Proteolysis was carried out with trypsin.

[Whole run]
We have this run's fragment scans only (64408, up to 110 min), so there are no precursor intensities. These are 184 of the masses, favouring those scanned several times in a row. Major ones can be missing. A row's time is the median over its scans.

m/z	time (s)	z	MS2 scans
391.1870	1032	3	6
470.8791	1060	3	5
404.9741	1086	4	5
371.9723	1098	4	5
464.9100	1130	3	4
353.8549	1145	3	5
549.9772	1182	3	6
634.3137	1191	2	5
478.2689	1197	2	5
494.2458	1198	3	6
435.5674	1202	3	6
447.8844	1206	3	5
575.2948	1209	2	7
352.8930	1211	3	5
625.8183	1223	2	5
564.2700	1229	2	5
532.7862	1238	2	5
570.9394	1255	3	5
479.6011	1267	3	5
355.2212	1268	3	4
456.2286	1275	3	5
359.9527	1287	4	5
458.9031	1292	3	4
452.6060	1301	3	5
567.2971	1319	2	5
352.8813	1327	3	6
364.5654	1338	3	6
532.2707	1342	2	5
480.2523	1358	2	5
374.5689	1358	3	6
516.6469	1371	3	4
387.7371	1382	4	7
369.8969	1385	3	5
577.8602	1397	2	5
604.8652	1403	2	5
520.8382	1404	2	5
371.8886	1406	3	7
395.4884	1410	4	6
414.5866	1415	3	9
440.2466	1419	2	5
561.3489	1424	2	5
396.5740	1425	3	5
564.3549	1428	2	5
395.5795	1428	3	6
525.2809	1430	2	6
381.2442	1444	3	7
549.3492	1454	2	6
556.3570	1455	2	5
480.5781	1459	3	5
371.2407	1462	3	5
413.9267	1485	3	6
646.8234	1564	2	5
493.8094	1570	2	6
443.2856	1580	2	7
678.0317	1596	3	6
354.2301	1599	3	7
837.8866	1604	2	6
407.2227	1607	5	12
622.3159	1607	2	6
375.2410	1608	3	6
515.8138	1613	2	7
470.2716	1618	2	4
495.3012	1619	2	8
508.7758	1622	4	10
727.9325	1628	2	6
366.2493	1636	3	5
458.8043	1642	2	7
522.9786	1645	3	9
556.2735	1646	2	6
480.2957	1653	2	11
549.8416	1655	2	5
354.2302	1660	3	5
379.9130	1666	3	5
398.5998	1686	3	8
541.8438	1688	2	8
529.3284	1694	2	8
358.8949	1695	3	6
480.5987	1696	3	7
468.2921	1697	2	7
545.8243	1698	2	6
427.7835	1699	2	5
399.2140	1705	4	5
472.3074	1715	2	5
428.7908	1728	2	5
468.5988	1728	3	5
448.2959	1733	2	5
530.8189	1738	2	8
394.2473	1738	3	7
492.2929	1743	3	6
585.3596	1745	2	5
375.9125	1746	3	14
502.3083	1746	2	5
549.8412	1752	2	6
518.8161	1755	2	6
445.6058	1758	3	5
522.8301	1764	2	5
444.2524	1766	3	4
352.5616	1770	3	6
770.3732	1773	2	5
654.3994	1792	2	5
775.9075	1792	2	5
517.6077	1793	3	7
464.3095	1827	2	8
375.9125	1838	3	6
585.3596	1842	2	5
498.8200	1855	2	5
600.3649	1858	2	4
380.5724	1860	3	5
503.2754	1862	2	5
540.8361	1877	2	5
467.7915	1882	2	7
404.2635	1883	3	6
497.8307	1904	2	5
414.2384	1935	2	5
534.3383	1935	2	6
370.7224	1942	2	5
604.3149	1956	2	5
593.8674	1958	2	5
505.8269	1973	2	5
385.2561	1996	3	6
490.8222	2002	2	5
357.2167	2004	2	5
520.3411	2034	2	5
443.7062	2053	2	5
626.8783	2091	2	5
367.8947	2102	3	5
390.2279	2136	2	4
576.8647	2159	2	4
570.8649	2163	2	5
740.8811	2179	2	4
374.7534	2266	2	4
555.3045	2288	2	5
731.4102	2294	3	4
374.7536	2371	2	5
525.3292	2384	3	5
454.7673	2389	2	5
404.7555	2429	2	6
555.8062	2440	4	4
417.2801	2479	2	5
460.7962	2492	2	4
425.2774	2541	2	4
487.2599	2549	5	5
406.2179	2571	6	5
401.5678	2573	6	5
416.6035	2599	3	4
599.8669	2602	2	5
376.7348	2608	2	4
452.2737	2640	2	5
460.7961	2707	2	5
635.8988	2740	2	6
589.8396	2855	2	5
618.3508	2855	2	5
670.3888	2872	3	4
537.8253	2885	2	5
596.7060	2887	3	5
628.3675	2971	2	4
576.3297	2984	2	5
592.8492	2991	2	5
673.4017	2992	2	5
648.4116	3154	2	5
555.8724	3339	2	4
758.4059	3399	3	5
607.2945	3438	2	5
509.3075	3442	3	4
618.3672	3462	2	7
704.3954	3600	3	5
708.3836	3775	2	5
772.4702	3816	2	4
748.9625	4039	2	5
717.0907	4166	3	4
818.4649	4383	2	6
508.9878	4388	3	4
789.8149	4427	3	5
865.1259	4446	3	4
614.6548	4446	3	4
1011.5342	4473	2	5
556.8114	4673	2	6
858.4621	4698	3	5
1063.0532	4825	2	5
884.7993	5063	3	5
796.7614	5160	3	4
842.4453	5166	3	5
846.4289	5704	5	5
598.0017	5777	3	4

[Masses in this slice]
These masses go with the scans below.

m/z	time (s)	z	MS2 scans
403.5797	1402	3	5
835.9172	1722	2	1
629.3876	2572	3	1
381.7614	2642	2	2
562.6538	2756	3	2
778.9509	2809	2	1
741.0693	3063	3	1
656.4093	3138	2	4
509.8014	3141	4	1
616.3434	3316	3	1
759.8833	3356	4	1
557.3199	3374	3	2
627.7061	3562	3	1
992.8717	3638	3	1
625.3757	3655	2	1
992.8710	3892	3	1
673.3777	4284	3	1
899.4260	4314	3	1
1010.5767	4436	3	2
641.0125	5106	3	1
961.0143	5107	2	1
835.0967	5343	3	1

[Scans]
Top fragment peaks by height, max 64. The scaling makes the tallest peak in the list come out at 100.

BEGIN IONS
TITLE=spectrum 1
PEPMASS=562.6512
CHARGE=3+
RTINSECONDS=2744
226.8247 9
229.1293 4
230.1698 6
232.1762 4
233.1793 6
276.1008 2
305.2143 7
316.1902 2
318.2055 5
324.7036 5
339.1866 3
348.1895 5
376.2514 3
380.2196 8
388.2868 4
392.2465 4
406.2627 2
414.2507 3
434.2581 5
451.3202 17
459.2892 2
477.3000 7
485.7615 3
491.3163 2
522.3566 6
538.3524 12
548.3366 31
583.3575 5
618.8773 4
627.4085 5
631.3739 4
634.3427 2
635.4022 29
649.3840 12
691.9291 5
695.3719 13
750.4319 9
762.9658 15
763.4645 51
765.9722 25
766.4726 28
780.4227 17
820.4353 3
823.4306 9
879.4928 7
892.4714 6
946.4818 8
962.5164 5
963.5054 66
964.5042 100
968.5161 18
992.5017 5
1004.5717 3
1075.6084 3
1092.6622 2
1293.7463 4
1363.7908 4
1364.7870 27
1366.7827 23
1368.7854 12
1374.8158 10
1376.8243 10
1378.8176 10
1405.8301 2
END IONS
Labelled peaks: 451.3202 y1 +K(+304.21), 538.3524 y2 +S, 635.4022 y3 +P, 318.2055 y3(2+), 750.4319 y4 +D, 376.2514 b1 +(+304.21)-A, 477.3000 b2 +T, 548.3366 b3 +A, 695.3719 b4 +M(+15.99), 823.4306 b5 +Q, 459.2892 b2-18, 631.3739 b4-64, 305.2143 cleaved tag
ID: (+304.21)-ATAM(+15.99)QIDPSK(+304.21) (0.99)

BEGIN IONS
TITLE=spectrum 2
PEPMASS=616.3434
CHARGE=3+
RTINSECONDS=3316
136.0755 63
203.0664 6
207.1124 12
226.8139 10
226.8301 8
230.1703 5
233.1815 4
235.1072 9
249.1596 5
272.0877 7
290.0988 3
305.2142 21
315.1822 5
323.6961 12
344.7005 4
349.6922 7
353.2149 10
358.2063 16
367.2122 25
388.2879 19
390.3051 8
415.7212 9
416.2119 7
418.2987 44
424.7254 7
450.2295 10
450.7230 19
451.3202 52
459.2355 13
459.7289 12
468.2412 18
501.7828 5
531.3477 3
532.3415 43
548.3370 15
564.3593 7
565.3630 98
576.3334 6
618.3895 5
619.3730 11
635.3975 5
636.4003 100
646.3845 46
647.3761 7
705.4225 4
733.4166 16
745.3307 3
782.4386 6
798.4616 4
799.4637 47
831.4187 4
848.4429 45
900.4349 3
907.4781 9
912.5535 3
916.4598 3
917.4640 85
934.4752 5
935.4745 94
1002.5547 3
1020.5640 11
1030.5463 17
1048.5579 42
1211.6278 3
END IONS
Labelled peaks: 451.3202 y1 +K(+304.21), 565.3630 y2 +N, 636.4003 y3 +A, 799.4637 y4 +Y, 912.5535 y5 +L, 418.2987 b1 +(+304.21)-I, 532.3415 b2 +N, 646.3845 b3 +N, 733.4166 b4 +S, 848.4429 b5 +D, 935.4745 b6 +S, 1048.5579 b7 +L, 1211.6278 b8 +Y, 548.3370 y2-17, 619.3730 y3-17, 782.4386 y4-17, 831.4187 b5-17, 917.4640 b6-18, 1030.5463 b7-18, 390.3051 a1, 618.3895 a3, 705.4225 a4, 907.4781 a6, 1020.5640 a7, 203.0664 int. SD, 207.1124 int. YA-28, 235.1072 int. YA, 272.0877 int. SDS-18, 290.0988 int. SDS, 136.0755 imm(Y), 305.2142 cleaved tag
ID: (+304.21)-INNSDSLYANK(+304.21) (0.99)

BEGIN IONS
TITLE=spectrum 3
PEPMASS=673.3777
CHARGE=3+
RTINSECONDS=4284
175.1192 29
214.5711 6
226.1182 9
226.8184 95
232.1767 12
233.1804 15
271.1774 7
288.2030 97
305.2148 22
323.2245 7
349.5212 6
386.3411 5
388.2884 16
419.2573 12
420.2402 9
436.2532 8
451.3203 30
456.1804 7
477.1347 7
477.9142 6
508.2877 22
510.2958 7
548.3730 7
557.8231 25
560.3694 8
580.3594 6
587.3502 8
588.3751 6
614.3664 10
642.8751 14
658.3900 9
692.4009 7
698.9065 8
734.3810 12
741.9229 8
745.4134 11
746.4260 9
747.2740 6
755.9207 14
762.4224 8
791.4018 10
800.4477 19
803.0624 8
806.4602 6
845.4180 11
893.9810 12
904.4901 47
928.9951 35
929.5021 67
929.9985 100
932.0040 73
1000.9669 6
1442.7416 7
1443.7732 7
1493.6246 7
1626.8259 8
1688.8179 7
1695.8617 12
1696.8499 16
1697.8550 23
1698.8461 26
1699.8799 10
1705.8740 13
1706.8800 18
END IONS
Labelled peaks: 175.1192 y1 +R, 508.2877 y4 +VSF, 734.3810 y6 +PE, 791.4018 y7 +G, 904.4901 y8 +L, 420.2402 b1 +(+304.21)-D, 557.8231 b4(2+) +FK(+304.21)D, 614.3664 b5(2+) +L, 642.8751 b6(2+) +G, 755.9207 b8(2+) +PE, 305.2148 cleaved tag
ID: (+304.21)-DFK(+304.21)DLGPEVSFR (0.99)

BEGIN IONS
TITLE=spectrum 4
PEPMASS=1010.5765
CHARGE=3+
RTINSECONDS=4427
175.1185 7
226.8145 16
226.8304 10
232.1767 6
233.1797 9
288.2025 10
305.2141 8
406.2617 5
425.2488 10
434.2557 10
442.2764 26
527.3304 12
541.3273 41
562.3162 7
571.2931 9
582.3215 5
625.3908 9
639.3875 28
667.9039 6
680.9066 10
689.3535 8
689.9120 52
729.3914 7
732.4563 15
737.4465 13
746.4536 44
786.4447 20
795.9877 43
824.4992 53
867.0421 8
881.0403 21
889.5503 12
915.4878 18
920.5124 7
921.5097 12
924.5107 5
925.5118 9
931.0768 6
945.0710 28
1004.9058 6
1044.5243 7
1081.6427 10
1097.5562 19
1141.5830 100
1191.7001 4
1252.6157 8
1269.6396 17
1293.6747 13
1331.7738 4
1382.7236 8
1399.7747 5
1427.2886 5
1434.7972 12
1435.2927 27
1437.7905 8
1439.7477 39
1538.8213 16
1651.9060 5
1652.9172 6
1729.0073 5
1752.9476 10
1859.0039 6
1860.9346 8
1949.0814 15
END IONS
Labelled peaks: 175.1185 y1 +R, 288.2025 y2 +I, 442.2764 y4 +PG, 786.4447 y8, 915.4878 y9 +E, 1044.5243 y10 +E, 1141.5830 y11 +P, 571.2931 y11(2+), 1269.6396 y12 +Q, 1382.7236 y13 +L, 1439.7477 y14 +G, 1538.8213 y15 +V, 1651.9060 y16 +I, 1752.9476 y17 +T, 1949.0814 y19 +PV, 434.2557 b1 +(+304.21)-E, 562.3162 b2 +Q, 1081.6427 b4 +SK(+304.21), 541.3273 b4(2+), 639.3875 b6(2+) +PV, 689.9120 b7(2+) +T, 746.4536 b8(2+) +I, 795.9877 b9(2+) +V, 824.4992 b10(2+) +G, 881.0403 b11(2+) +L, 945.0710 b12(2+) +Q, 425.2488 y4-17, 1252.6157 y12-17, 680.9066 b7-18(2+), 737.4465 b8-18(2+), 406.2617 a1, 1004.9058 p-17(3+), 305.2141 cleaved tag, 1652.9172 y16 M+1
ID: (+304.21)-EQSK(+304.21)PVTIVGLQPEEGSSIPGIR (0.99)
Probably mixed in: (+304.21)-GGYFPVPPVDSAQDIR, 2+, precursor 1011.53. Ions: 582.3215 b3, 689.3535 y6, 729.3914 b4, 925.5118 b6, 1097.5562 y10, 1293.6747 y12

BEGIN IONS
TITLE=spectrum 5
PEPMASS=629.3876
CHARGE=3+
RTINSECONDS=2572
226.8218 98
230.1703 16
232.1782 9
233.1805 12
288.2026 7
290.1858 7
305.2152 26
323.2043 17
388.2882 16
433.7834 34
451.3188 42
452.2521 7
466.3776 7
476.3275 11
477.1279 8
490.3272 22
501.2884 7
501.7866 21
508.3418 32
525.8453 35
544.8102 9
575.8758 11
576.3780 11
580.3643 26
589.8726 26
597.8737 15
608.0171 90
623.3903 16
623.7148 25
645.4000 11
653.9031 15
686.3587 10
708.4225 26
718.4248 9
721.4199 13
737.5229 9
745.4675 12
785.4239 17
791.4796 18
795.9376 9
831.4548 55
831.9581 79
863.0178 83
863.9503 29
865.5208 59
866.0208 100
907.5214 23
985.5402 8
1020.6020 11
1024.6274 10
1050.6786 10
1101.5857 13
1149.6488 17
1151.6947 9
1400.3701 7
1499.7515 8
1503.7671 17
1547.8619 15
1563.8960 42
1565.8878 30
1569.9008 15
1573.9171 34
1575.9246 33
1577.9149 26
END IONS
Labelled peaks: 451.3188 y1 +K(+304.21), 580.3643 y2 +E, 708.4225 y3 +Q, 907.5214 y5 +AQ, 1020.6020 y6 +I, 1149.6488 y7 +E, 737.5229 b1 +(+304.21)-K(+304.21), 433.7834 b2(2+) +E, 490.3272 b3(2+) +I, 1050.6786 b4 +A, 525.8453 b4(2+), 589.8726 b5(2+) +Q, 653.9031 b6(2+) +Q, 718.4248 b7(2+) +E, 623.3903 p-18(3+), 623.7148 p-17(3+), 305.2152 cleaved tag
ID: (+304.21)-K(+304.21)EIAQQEK(+304.21) (0.99)

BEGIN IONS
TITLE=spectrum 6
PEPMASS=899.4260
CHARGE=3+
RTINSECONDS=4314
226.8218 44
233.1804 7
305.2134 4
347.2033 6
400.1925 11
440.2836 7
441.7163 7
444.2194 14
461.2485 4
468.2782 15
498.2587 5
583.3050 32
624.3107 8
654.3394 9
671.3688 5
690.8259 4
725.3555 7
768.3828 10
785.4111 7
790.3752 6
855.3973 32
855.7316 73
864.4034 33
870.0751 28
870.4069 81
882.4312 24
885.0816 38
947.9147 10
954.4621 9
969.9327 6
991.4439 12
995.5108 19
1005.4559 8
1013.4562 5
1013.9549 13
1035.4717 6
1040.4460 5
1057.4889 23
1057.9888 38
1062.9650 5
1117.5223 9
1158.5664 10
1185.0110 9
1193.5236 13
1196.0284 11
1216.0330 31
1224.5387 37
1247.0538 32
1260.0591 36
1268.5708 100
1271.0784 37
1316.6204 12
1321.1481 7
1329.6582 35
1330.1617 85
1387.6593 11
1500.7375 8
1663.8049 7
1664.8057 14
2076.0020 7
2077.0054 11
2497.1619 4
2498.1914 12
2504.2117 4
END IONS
Labelled peaks: nothing assigned
ID: no reliable match

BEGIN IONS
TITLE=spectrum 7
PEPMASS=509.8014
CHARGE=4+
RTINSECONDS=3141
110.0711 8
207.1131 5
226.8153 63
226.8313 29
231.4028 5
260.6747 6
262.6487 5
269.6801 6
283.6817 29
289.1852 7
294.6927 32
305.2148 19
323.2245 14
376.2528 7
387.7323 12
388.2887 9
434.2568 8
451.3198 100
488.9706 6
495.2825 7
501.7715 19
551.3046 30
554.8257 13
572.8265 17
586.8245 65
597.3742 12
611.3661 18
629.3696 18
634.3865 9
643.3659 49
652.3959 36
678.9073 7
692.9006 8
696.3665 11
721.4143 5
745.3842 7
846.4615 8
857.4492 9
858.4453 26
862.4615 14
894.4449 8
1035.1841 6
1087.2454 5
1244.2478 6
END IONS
Labelled peaks: 451.3198 y1 +K(+304.21), 269.6801 y2(2+) +S, 652.3959 y4 +GG, 434.2568 b1 +(+304.21)-E, 501.7715 b6(2+), 551.3046 b7(2+) +V, 586.8245 b8(2+) +A, 643.3659 b9(2+) +I, 692.9006 b10(2+) +V, 721.4143 b11(2+) +G, 260.6747 y2-18(2+), 289.1852 y3-18(2+), 634.3865 y4-18, 305.2148 cleaved tag
ID: (+304.21)-EPARPM(+15.99)VAIVGGSK(+304.21) (0.99)

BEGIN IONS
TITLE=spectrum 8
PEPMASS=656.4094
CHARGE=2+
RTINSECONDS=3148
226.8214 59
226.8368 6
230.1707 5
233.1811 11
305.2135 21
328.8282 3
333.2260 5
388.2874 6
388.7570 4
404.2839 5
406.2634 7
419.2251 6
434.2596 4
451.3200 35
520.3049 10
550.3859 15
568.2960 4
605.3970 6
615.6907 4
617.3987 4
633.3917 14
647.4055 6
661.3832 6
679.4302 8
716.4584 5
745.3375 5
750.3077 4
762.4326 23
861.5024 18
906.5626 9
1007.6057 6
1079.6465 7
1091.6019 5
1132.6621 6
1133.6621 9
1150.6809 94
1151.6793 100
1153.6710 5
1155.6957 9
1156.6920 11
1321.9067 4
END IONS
Labelled peaks: 451.3200 y1 +K(+304.21), 550.3859 y2 +V, 679.4302 y3 +E, 906.5626 y6 +GGL, 406.2634 b1 +(+304.21)-T, 520.3049 b3 +GG, 633.3917 b4 +L, 762.4326 b5 +E, 861.5024 b6 +V, 605.3970 a4, 647.4055 p-18(2+), 305.2135 cleaved tag
ID: (+304.21)-TGGLEVK(+304.21) (0.95)

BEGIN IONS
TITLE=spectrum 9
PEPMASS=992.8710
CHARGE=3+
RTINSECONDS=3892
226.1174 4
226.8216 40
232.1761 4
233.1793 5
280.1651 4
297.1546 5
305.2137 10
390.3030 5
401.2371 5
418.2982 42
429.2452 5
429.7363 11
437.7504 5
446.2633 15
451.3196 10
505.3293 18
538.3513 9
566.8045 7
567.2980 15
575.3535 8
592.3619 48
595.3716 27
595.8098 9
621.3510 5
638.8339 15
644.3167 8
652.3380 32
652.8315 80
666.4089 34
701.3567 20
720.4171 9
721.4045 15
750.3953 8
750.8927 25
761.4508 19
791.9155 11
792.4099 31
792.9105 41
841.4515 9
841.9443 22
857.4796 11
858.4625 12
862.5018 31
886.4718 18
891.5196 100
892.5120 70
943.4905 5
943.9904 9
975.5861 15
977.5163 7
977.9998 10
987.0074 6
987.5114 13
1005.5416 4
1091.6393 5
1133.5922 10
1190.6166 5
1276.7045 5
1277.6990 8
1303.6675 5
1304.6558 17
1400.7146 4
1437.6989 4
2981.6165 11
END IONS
Labelled peaks: 451.3196 y1 +K(+304.21), 538.3513 y2 +S, 595.3716 y3 +G, 666.4089 y4 +A, 891.5196 y6 +PQ, 446.2633 y6(2+), 1091.6393 y8 +SI, 721.4045 b4, 858.4625 b5 +H, 429.7363 b5(2+), 1005.5416 b6 +F, 1133.5922 b7 +Q, 567.2980 b7(2+), 1190.6166 b8 +G, 595.8098 b8(2+), 1304.6558 b9 +N, 652.8315 b9(2+), 701.3567 b10(2+) +P, 750.8927 b11(2+) +V, 886.4718 b14(2+) +TVA, 943.4905 b15(2+) +N, 987.0074 b16(2+) +S, 437.7504 y6-17(2+), 987.5114 b6-18, 644.3167 b9-17(2+), 792.4099 b12-18(2+), 792.9105 b12-17(2+), 841.9443 b13-18(2+), 977.9998 b16-18(2+), 226.1174 int. PQ, 297.1546 int. PQA, 305.2137 cleaved tag, 943.9904 b15(2+) M+1
ID: (+304.21)-SQ(+0.98)TVHFQGNPVTVANSIPQAGSK(+304.21) (0.40); or (+304.21)-SQTVHFQ(+0.98)GNPVTVANSIPQAGSK(+304.21) (0.30); or none of these (0.30)
Too few site-determining ions to place the modification firmly.

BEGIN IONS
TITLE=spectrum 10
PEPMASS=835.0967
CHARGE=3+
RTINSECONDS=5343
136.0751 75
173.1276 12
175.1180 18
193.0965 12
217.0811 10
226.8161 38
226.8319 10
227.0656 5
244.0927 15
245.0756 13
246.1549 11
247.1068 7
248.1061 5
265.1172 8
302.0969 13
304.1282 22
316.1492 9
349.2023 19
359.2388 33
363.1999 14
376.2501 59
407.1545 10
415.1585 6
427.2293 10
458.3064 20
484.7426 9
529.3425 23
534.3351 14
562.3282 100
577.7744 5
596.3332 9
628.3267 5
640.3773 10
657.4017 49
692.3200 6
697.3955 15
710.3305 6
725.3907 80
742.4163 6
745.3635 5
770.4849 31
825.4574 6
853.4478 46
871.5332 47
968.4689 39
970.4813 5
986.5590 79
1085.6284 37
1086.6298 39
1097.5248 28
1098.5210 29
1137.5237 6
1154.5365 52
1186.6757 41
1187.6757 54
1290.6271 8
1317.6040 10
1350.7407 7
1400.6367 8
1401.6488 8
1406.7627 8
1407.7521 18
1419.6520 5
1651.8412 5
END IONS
Labelled peaks: 175.1180 y1 +R, 246.1549 y2 +A, 359.2388 y3 +L, 458.3064 y4 +V, 529.3425 y5 +A, 657.4017 y6 +Q, 770.4849 y7 +I, 871.5332 y8 +T, 986.5590 y9 +D, 1085.6284 y10 +V, 1186.6757 y11 +T, 1406.7627 y13 +GY, 376.2501 b1 +(+304.21)-A, 562.3282 b2 +W, 725.3907 b3 +Y, 853.4478 b4 +Q, 968.4689 b5 +D, 1097.5248 b6 +E, 1154.5365 b7 +G, 1317.6040 b8 +Y, 640.3773 y6-17, 1400.6367 b9-18, 534.3351 a2, 697.3955 a3, 825.4574 a4, 217.0811 int. DT, 227.0656 int. DE-18, 244.0927 int. QD, 245.0756 int. DE, 247.1068 int. YT-18, 265.1172 int. YT, 302.0969 int. DEG, 316.1492 int. TVD, 407.1545 int. YQD, 136.0751 imm(Y), 1086.6298 y10 M+1, 1098.5210 b6 M+1, 1187.6757 y11 M+1, 1401.6488 b9-18 M+1
ID: (+304.21)-AWYQDEGYTVDTIQAVLAR (0.99)

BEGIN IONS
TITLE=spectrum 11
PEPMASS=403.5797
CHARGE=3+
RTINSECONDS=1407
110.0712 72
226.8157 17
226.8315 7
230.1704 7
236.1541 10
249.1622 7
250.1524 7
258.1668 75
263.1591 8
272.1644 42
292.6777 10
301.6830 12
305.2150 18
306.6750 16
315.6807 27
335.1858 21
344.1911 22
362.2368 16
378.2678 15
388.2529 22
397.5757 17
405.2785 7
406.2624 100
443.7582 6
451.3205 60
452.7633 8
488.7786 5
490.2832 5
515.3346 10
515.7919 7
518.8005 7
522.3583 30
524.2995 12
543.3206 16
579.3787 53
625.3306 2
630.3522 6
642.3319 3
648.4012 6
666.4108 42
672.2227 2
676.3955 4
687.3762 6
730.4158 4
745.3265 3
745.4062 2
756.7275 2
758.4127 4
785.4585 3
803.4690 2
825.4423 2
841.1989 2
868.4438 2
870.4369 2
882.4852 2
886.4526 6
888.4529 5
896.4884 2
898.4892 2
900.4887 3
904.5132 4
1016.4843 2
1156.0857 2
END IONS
Labelled peaks: nothing assigned
ID: none found

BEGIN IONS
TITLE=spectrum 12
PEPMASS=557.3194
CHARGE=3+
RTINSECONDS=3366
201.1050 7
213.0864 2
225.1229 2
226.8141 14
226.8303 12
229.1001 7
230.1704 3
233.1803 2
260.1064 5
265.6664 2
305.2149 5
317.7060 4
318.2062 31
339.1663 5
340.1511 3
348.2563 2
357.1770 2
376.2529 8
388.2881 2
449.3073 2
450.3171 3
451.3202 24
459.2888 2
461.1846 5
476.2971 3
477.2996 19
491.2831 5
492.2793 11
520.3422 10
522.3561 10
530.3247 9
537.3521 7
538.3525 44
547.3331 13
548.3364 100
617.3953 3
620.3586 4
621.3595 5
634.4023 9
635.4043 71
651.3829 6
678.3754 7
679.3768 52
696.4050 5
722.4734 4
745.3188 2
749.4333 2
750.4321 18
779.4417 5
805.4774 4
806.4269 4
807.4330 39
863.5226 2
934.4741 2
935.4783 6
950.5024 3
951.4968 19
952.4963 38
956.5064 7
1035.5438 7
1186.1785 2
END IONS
Compared with scan 1, this peptide measures about 16.00 Da lighter. Shared peaks include that scan's b1, b2, b3, y1, y2, y3, y3(2+) and y4. Shifted by that mass: scan 1's b4 to 679.3768, b5 to 807.4330.
Labelled peaks: 451.3202 y1 +K(+304.21), 538.3525 y2 +S, 635.4043 y3 +P, 318.2062 y3(2+), 750.4321 y4 +D, 863.5226 y5 +I, 376.2529 b1 +(+304.21)-A, 477.2996 b2 +T, 548.3364 b3 +A, 679.3768 b4 +M, 807.4330 b5 +Q, 1035.5438 b7 +ID, 617.3953 y3-18, 459.2888 b2-18, 530.3247 b3-18, 348.2563 a1, 449.3073 a2, 520.3422 a3, 651.3829 a4, 779.4417 a5, 213.0864 int. DP, 260.1064 int. MQ, 357.1770 int. QID, 305.2149 cleaved tag
ID: (+304.21)-ATAMQIDPSK(+304.21) (0.99)

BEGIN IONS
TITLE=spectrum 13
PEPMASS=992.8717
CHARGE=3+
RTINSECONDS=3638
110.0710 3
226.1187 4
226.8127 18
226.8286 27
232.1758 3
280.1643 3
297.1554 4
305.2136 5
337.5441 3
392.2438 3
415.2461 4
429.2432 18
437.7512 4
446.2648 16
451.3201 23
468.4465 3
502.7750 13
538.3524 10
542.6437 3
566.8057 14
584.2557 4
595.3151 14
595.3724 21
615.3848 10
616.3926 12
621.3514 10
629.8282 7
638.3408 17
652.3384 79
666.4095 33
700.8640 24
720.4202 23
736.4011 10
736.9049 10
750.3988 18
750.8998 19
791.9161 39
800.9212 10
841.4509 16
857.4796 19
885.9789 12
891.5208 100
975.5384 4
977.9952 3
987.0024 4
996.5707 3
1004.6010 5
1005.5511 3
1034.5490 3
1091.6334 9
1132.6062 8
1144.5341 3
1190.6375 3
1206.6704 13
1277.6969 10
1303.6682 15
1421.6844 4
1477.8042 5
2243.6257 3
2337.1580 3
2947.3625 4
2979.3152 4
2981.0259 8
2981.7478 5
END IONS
Labelled peaks: 451.3201 y1 +K(+304.21), 538.3524 y2 +S, 595.3724 y3 +G, 666.4095 y4 +A, 891.5208 y6 +PQ, 446.2648 y6(2+), 1004.6010 y7 +I, 1091.6334 y8 +S, 1206.6704 y9 +N(+0.98), 1277.6969 y10 +A, 1477.8042 y12 +TV, 392.2438 b1 +(+304.21)-S, 621.3514 b3 +QT, 720.4202 b4 +V, 857.4796 b5 +H, 429.2432 b5(2+), 502.7750 b6(2+) +F, 1132.6062 b7 +Q, 566.8057 b7(2+), 595.3151 b8(2+) +G, 1303.6682 b9 +N, 652.3384 b9(2+), 700.8640 b10(2+) +P, 750.3988 b11(2+) +V, 800.9212 b12(2+) +T, 885.9789 b14(2+) +VA, 987.0024 b16(2+) +N(+0.98)S, 437.7512 y6-17(2+), 791.9161 b12-18(2+), 841.4509 b13-18(2+), 977.9952 b16-18(2+), 1034.5490 b17-18(2+), 226.1187 int. PQ, 297.1554 int. PQA, 110.0710 imm(H), 305.2136 cleaved tag, 750.8998 b11(2+) M+1
ID: (+304.21)-SQTVHFQGNPVTVAN(+0.98)SIPQAGSK(+304.21) (0.99)

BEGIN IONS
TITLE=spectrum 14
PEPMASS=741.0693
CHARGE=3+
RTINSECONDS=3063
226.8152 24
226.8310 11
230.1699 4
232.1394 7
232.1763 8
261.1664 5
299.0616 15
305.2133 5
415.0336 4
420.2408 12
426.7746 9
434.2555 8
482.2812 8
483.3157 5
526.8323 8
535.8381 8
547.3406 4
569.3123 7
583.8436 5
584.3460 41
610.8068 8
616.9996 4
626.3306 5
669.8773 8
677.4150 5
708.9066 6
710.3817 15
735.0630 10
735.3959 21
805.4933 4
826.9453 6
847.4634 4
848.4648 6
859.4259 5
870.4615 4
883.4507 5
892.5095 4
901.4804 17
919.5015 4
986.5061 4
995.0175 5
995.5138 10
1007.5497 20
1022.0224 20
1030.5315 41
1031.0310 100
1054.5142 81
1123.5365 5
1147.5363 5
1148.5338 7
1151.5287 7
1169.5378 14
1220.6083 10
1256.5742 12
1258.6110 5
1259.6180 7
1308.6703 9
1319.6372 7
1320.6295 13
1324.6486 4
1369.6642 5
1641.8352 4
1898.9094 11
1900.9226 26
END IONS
Labelled peaks: 232.1394 y2 +GR, 482.2812 y4 +HI, 569.3123 y5 +S, 883.4507 y7 +WQ, 1054.5142 y9 +GN, 1169.5378 y10 +N(+0.98), 1256.5742 y11 +S, 1369.6642 y12 +I, 901.4804 y13(2+) +K(+304.21), 420.2408 b1 +(+304.21)-D, 426.7746 b2(2+) +K(+304.21), 483.3157 b3(2+) +I, 526.8323 b4(2+) +S, 584.3460 b5(2+) +N(+0.98), 669.8773 b7(2+) +GN, 826.9453 b9(2+) +WQ, 870.4615 b10(2+) +S, 1151.5287 y10-18, 735.0630 p-18(3+), 735.3959 p-17(3+), 305.2133 cleaved tag
ID: (+304.21)-DK(+304.21)ISN(+0.98)GNWQSHIGR (0.99)

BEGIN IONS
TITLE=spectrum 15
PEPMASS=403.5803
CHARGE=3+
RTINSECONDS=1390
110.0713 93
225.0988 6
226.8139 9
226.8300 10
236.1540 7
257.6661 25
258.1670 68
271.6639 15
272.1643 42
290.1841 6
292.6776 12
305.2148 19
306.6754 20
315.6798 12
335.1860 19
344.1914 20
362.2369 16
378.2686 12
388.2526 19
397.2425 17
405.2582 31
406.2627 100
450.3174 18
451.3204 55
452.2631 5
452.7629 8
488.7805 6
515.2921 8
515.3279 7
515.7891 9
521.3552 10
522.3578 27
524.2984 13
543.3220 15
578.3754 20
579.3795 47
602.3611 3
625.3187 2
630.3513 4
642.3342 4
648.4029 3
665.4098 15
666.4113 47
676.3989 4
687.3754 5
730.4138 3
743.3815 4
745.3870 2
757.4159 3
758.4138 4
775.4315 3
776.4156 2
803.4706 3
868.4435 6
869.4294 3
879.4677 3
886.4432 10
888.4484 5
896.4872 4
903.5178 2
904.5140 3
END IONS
Labelled peaks: nothing assigned
ID: no peptide assigned

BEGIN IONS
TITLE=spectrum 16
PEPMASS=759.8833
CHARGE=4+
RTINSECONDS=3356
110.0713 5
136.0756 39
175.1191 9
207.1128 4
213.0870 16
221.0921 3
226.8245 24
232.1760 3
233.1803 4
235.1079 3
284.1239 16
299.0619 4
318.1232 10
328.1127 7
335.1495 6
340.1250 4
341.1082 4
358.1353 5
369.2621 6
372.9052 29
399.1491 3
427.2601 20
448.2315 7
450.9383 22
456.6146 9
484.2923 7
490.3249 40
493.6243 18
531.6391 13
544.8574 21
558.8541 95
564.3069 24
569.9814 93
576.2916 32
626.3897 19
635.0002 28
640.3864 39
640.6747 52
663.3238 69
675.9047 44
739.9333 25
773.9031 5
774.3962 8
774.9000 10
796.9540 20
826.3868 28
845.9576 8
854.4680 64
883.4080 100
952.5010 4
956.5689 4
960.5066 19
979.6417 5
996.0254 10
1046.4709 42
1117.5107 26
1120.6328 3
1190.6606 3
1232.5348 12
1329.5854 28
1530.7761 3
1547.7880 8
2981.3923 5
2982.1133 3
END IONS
Labelled peaks: 175.1191 y1 +R, 335.1495 y2 +C(+57.02), 448.2315 y3 +L, 576.2916 y5 +GA, 663.3238 y6 +S, 826.3868 y7 +Y, 883.4080 y8 +G, 1046.4709 y9 +Y, 1117.5107 y10 +A, 1232.5348 y11 +D, 1329.5854 y12 +P, 369.2621 b1(2+) +(+304.21)-K(+304.21), 979.6417 b3 +LE, 490.3249 b3(2+), 558.8541 b4(2+) +H, 372.9052 b4(3+), 640.3864 b5(2+) +Y, 427.2601 b5(3+), 675.9047 b6(2+) +A, 450.9383 b6(3+), 739.9333 b7(2+) +Q, 493.6243 b7(3+), 796.9540 b8(2+) +N, 531.6391 b8(3+), 854.4680 b9(2+) +D, 569.9814 b9(3+), 960.5066 b11(2+) +PD, 640.6747 b11(3+), 996.0254 b12(2+) +A, 318.1232 y2-17, 845.9576 b9-17(2+), 207.1128 int. YA-28, 213.0870 int. DP, 221.0921 int. YG, 235.1079 int. YA, 284.1239 int. PDA, 328.1127 int. DPD, 358.1353 int. QND, 399.1491 int. DPDA, 110.0713 imm(H), 136.0756 imm(Y)
ID: (+304.21)-K(+304.21)LEHYAQNDPDAYGYSGALC(+57.02)R (0.99)

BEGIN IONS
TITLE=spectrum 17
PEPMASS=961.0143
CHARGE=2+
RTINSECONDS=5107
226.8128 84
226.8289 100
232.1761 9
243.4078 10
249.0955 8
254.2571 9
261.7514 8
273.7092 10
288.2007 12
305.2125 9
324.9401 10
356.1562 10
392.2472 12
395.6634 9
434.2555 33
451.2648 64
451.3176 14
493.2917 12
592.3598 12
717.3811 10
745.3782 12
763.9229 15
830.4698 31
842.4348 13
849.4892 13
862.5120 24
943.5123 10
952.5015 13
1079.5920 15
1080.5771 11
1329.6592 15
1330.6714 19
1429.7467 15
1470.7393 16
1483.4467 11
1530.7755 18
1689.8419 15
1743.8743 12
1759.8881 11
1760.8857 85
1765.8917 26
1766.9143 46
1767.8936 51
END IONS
Labelled peaks: 288.2007 y2 +LR, 451.2648 y3 +Y, 842.4348 y6 +IYD, 1329.6592 y11, 392.2472 b1 +(+304.21)-S, 493.2917 b2 +T, 592.3598 b3 +V, 849.4892 b6 +GTV, 1079.5920 b8 +TE, 1470.7393 b11 +IYD, 952.5015 p-17(2+), 305.2125 cleaved tag, 1330.6714 y11 M+1
ID: (+304.21)-STVGTVTEIYDYLR (0.99)

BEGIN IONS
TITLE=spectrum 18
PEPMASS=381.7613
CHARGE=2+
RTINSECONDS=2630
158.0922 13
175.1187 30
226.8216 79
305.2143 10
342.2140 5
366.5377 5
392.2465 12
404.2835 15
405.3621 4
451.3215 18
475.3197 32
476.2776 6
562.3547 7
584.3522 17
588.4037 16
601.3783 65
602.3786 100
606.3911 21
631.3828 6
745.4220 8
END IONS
Labelled peaks: nothing assigned
ID: no peptide assigned

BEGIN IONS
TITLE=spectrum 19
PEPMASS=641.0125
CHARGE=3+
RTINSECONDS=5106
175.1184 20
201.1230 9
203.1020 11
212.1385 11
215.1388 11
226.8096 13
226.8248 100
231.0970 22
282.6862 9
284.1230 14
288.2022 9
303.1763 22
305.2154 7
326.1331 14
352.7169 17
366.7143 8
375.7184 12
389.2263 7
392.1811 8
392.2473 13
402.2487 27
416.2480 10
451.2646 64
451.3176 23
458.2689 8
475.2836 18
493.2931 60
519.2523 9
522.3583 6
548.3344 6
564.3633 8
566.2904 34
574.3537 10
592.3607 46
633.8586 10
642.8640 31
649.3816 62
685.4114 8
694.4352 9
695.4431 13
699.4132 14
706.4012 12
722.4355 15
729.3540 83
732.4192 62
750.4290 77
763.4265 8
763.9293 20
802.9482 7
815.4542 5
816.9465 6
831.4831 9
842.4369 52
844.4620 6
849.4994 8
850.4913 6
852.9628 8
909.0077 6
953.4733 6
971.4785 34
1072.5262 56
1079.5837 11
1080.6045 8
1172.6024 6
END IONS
Same neutral mass as scan 17, in a different charge state and at about the same time. The peaks in common include that scan's b1, b2, b3, b6, b8, y2, y3 and y6.
Labelled peaks: 175.1184 y1 +R, 288.2022 y2 +L, 451.2646 y3 +Y, 566.2904 y4 +D, 729.3540 y5 +Y, 842.4369 y6 +I, 971.4785 y7 +E, 1072.5262 y8 +T, 392.2473 b1 +(+304.21)-S, 493.2931 b2 +T, 592.3607 b3 +V, 649.3816 b4 +G, 750.4290 b5 +T, 849.4994 b6 +V, 1079.5837 b8 +TE, 953.4733 y7-18, 475.2836 b2-18, 574.3537 b3-18, 732.4192 b5-18, 831.4831 b6-18, 564.3633 a3, 722.4355 a5, 201.1230 int. TV, 203.1020 int. TE-28, 231.0970 int. TE, 392.1811 int. IYD, 305.2154 cleaved tag
ID: (+304.21)-STVGTVTEIYDYLR (0.99)

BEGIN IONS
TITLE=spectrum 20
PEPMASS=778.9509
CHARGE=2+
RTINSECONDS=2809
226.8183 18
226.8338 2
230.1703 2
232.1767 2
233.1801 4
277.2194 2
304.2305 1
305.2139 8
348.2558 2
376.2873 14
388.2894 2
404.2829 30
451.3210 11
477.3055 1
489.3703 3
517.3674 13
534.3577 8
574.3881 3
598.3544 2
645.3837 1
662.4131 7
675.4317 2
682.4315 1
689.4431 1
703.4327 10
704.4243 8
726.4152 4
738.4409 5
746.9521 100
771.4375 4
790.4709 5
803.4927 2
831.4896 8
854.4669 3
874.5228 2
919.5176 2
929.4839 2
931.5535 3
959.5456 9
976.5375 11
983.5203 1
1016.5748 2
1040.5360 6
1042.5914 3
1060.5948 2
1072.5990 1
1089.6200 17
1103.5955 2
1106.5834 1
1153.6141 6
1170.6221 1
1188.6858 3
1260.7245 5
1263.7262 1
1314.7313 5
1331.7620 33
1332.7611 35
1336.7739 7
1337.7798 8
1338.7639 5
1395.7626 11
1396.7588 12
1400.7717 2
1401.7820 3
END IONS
Labelled peaks: 451.3210 y1 +K(+304.21), 598.3544 y2 +M(+15.99), 726.4152 y3 +Q, 854.4669 y4 +Q, 983.5203 y5 +E, 1040.5360 y6 +G, 1153.6141 y7 +I, 404.2829 b1 +(+304.21)-V, 517.3674 b2 +I, 574.3881 b3 +G, 703.4327 b4 +E, 831.4896 b5 +Q, 959.5456 b6 +Q, 1106.5834 b7 +M(+15.99), 534.3577 y2-64, 662.4131 y3-64, 790.4709 y4-64, 919.5176 y5-64, 976.5375 y6-64, 1089.6200 y7-64, 1042.5914 b7-64, 376.2873 a1, 489.3703 a2, 675.4317 a4, 803.4927 a5, 931.5535 a6, 746.9521 p-64(2+), 305.2139 cleaved tag
ID: (+304.21)-VIGEQQM(+15.99)K(+304.21) (0.99)

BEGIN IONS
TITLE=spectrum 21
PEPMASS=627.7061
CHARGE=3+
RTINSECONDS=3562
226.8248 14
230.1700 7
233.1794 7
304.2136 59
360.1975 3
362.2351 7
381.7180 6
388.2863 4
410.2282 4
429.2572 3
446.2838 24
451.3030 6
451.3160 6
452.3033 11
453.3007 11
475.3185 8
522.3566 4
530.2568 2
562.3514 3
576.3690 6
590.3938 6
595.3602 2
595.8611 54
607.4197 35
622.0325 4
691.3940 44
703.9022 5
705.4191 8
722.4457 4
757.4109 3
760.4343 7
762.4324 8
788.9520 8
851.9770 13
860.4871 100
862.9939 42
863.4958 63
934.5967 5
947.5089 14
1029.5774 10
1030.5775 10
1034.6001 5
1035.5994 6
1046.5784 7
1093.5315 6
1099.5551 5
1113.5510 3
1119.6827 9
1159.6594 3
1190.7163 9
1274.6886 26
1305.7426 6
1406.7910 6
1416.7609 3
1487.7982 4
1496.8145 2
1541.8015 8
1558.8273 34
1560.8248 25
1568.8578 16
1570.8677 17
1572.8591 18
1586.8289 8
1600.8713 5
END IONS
Labelled peaks: 607.4197 y2 +K(+304.21)R, 304.2136 y2(2+), 722.4457 y3 +D, 934.5967 y5 +VL, 1119.6827 y7 +GQ, 1190.7163 y8 +A, 595.8611 y8(2+), 1305.7426 y9 +D, 1406.7910 y10 +T, 703.9022 y10(2+), 760.4343 y11(2+) +L, 362.2351 b1 +(+304.21)-G, 475.3185 b2 +L, 576.3690 b3 +T, 691.3940 b4 +D, 762.4324 b5 +A, 947.5089 b7 +GQ, 1046.5784 b8 +V, 1159.6594 b9 +L, 1274.6886 b10 +D, 590.3938 y2-17, 705.4191 y3-17, 622.0325 p-17(3+)
ID: (+304.21)-GLTDAGQVLDK(+304.21)R (0.99)

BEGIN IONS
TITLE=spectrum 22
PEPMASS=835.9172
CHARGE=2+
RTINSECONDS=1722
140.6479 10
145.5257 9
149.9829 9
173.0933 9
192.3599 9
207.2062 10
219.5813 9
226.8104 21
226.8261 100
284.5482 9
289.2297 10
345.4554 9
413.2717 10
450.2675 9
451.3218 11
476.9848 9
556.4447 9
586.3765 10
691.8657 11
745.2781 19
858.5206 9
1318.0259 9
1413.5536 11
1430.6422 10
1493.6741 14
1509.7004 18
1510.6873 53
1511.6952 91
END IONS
Labelled peaks: nothing assigned
ID: unassigned

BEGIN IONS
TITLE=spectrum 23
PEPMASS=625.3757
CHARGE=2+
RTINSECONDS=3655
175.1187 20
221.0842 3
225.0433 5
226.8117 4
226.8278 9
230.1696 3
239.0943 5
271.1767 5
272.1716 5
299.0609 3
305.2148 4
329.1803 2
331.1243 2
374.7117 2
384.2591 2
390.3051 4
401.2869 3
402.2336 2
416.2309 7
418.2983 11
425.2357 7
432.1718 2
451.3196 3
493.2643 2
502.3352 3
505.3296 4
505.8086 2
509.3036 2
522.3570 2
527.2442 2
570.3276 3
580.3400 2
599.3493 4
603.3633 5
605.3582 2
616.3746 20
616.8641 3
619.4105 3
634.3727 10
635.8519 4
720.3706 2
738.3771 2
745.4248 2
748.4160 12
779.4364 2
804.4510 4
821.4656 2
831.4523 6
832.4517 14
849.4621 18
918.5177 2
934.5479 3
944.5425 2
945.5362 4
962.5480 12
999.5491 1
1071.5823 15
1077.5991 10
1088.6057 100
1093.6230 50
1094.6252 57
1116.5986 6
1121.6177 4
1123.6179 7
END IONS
Labelled peaks: 175.1187 y1 +R, 401.2869 y3 +LL, 502.3352 y4 +T, 616.3746 y5 +N, 745.4248 y6 +E, 832.4517 y7 +S, 418.2983 b1 +(+304.21)-L, 505.3296 b2 +S, 634.3727 b3 +E, 748.4160 b4 +N, 849.4621 b5 +T, 962.5480 b6 +L, 271.1767 y2-17, 384.2591 y3-17, 599.3493 y5-17, 831.4523 b5-18, 944.5425 b6-18, 390.3051 a1, 821.4656 a5, 934.5479 a6, 616.8641 p-17(2+), 329.1803 int. NTL, 331.1243 int. SEN, 432.1718 int. SENT, 305.2148 cleaved tag
ID: (+304.21)-LSENTLLR (0.99)

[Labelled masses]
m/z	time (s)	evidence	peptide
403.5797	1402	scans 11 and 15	unlabelled
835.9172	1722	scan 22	unlabelled
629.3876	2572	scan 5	(+304.21)-K(+304.21)EIAQQEK(+304.21)
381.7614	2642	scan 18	unlabelled
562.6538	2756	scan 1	(+304.21)-ATAM(+15.99)QIDPSK(+304.21)
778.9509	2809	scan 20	(+304.21)-VIGEQQM(+15.99)K(+304.21)
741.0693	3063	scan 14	(+304.21)-DK(+304.21)ISN(+0.98)GNWQSHIGR
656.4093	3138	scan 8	(+304.21)-TGGLEVK(+304.21)
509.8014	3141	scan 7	(+304.21)-EPARPM(+15.99)VAIVGGSK(+304.21)
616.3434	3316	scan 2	(+304.21)-INNSDSLYANK(+304.21)
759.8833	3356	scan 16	(+304.21)-K(+304.21)LEHYAQNDPDAYGYSGALC(+57.02)R
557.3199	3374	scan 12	(+304.21)-ATAMQIDPSK(+304.21)
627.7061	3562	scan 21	(+304.21)-GLTDAGQVLDK(+304.21)R
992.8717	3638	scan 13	(+304.21)-SQTVHFQGNPVTVAN(+0.98)SIPQAGSK(+304.21)
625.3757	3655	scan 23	(+304.21)-LSENTLLR
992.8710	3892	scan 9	(+304.21)-SQ(+0.98)TVHFQGNPVTVANSIPQAGSK(+304.21) (only a guess)
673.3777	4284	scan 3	(+304.21)-DFK(+304.21)DLGPEVSFR
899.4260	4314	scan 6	unlabelled
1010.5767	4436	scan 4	(+304.21)-EQSK(+304.21)PVTIVGLQPEEGSSIPGIR
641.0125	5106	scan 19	(+304.21)-STVGTVTEIYDYLR
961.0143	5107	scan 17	(+304.21)-STVGTVTEIYDYLR
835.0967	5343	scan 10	(+304.21)-AWYQDEGYTVDTIQAVLAR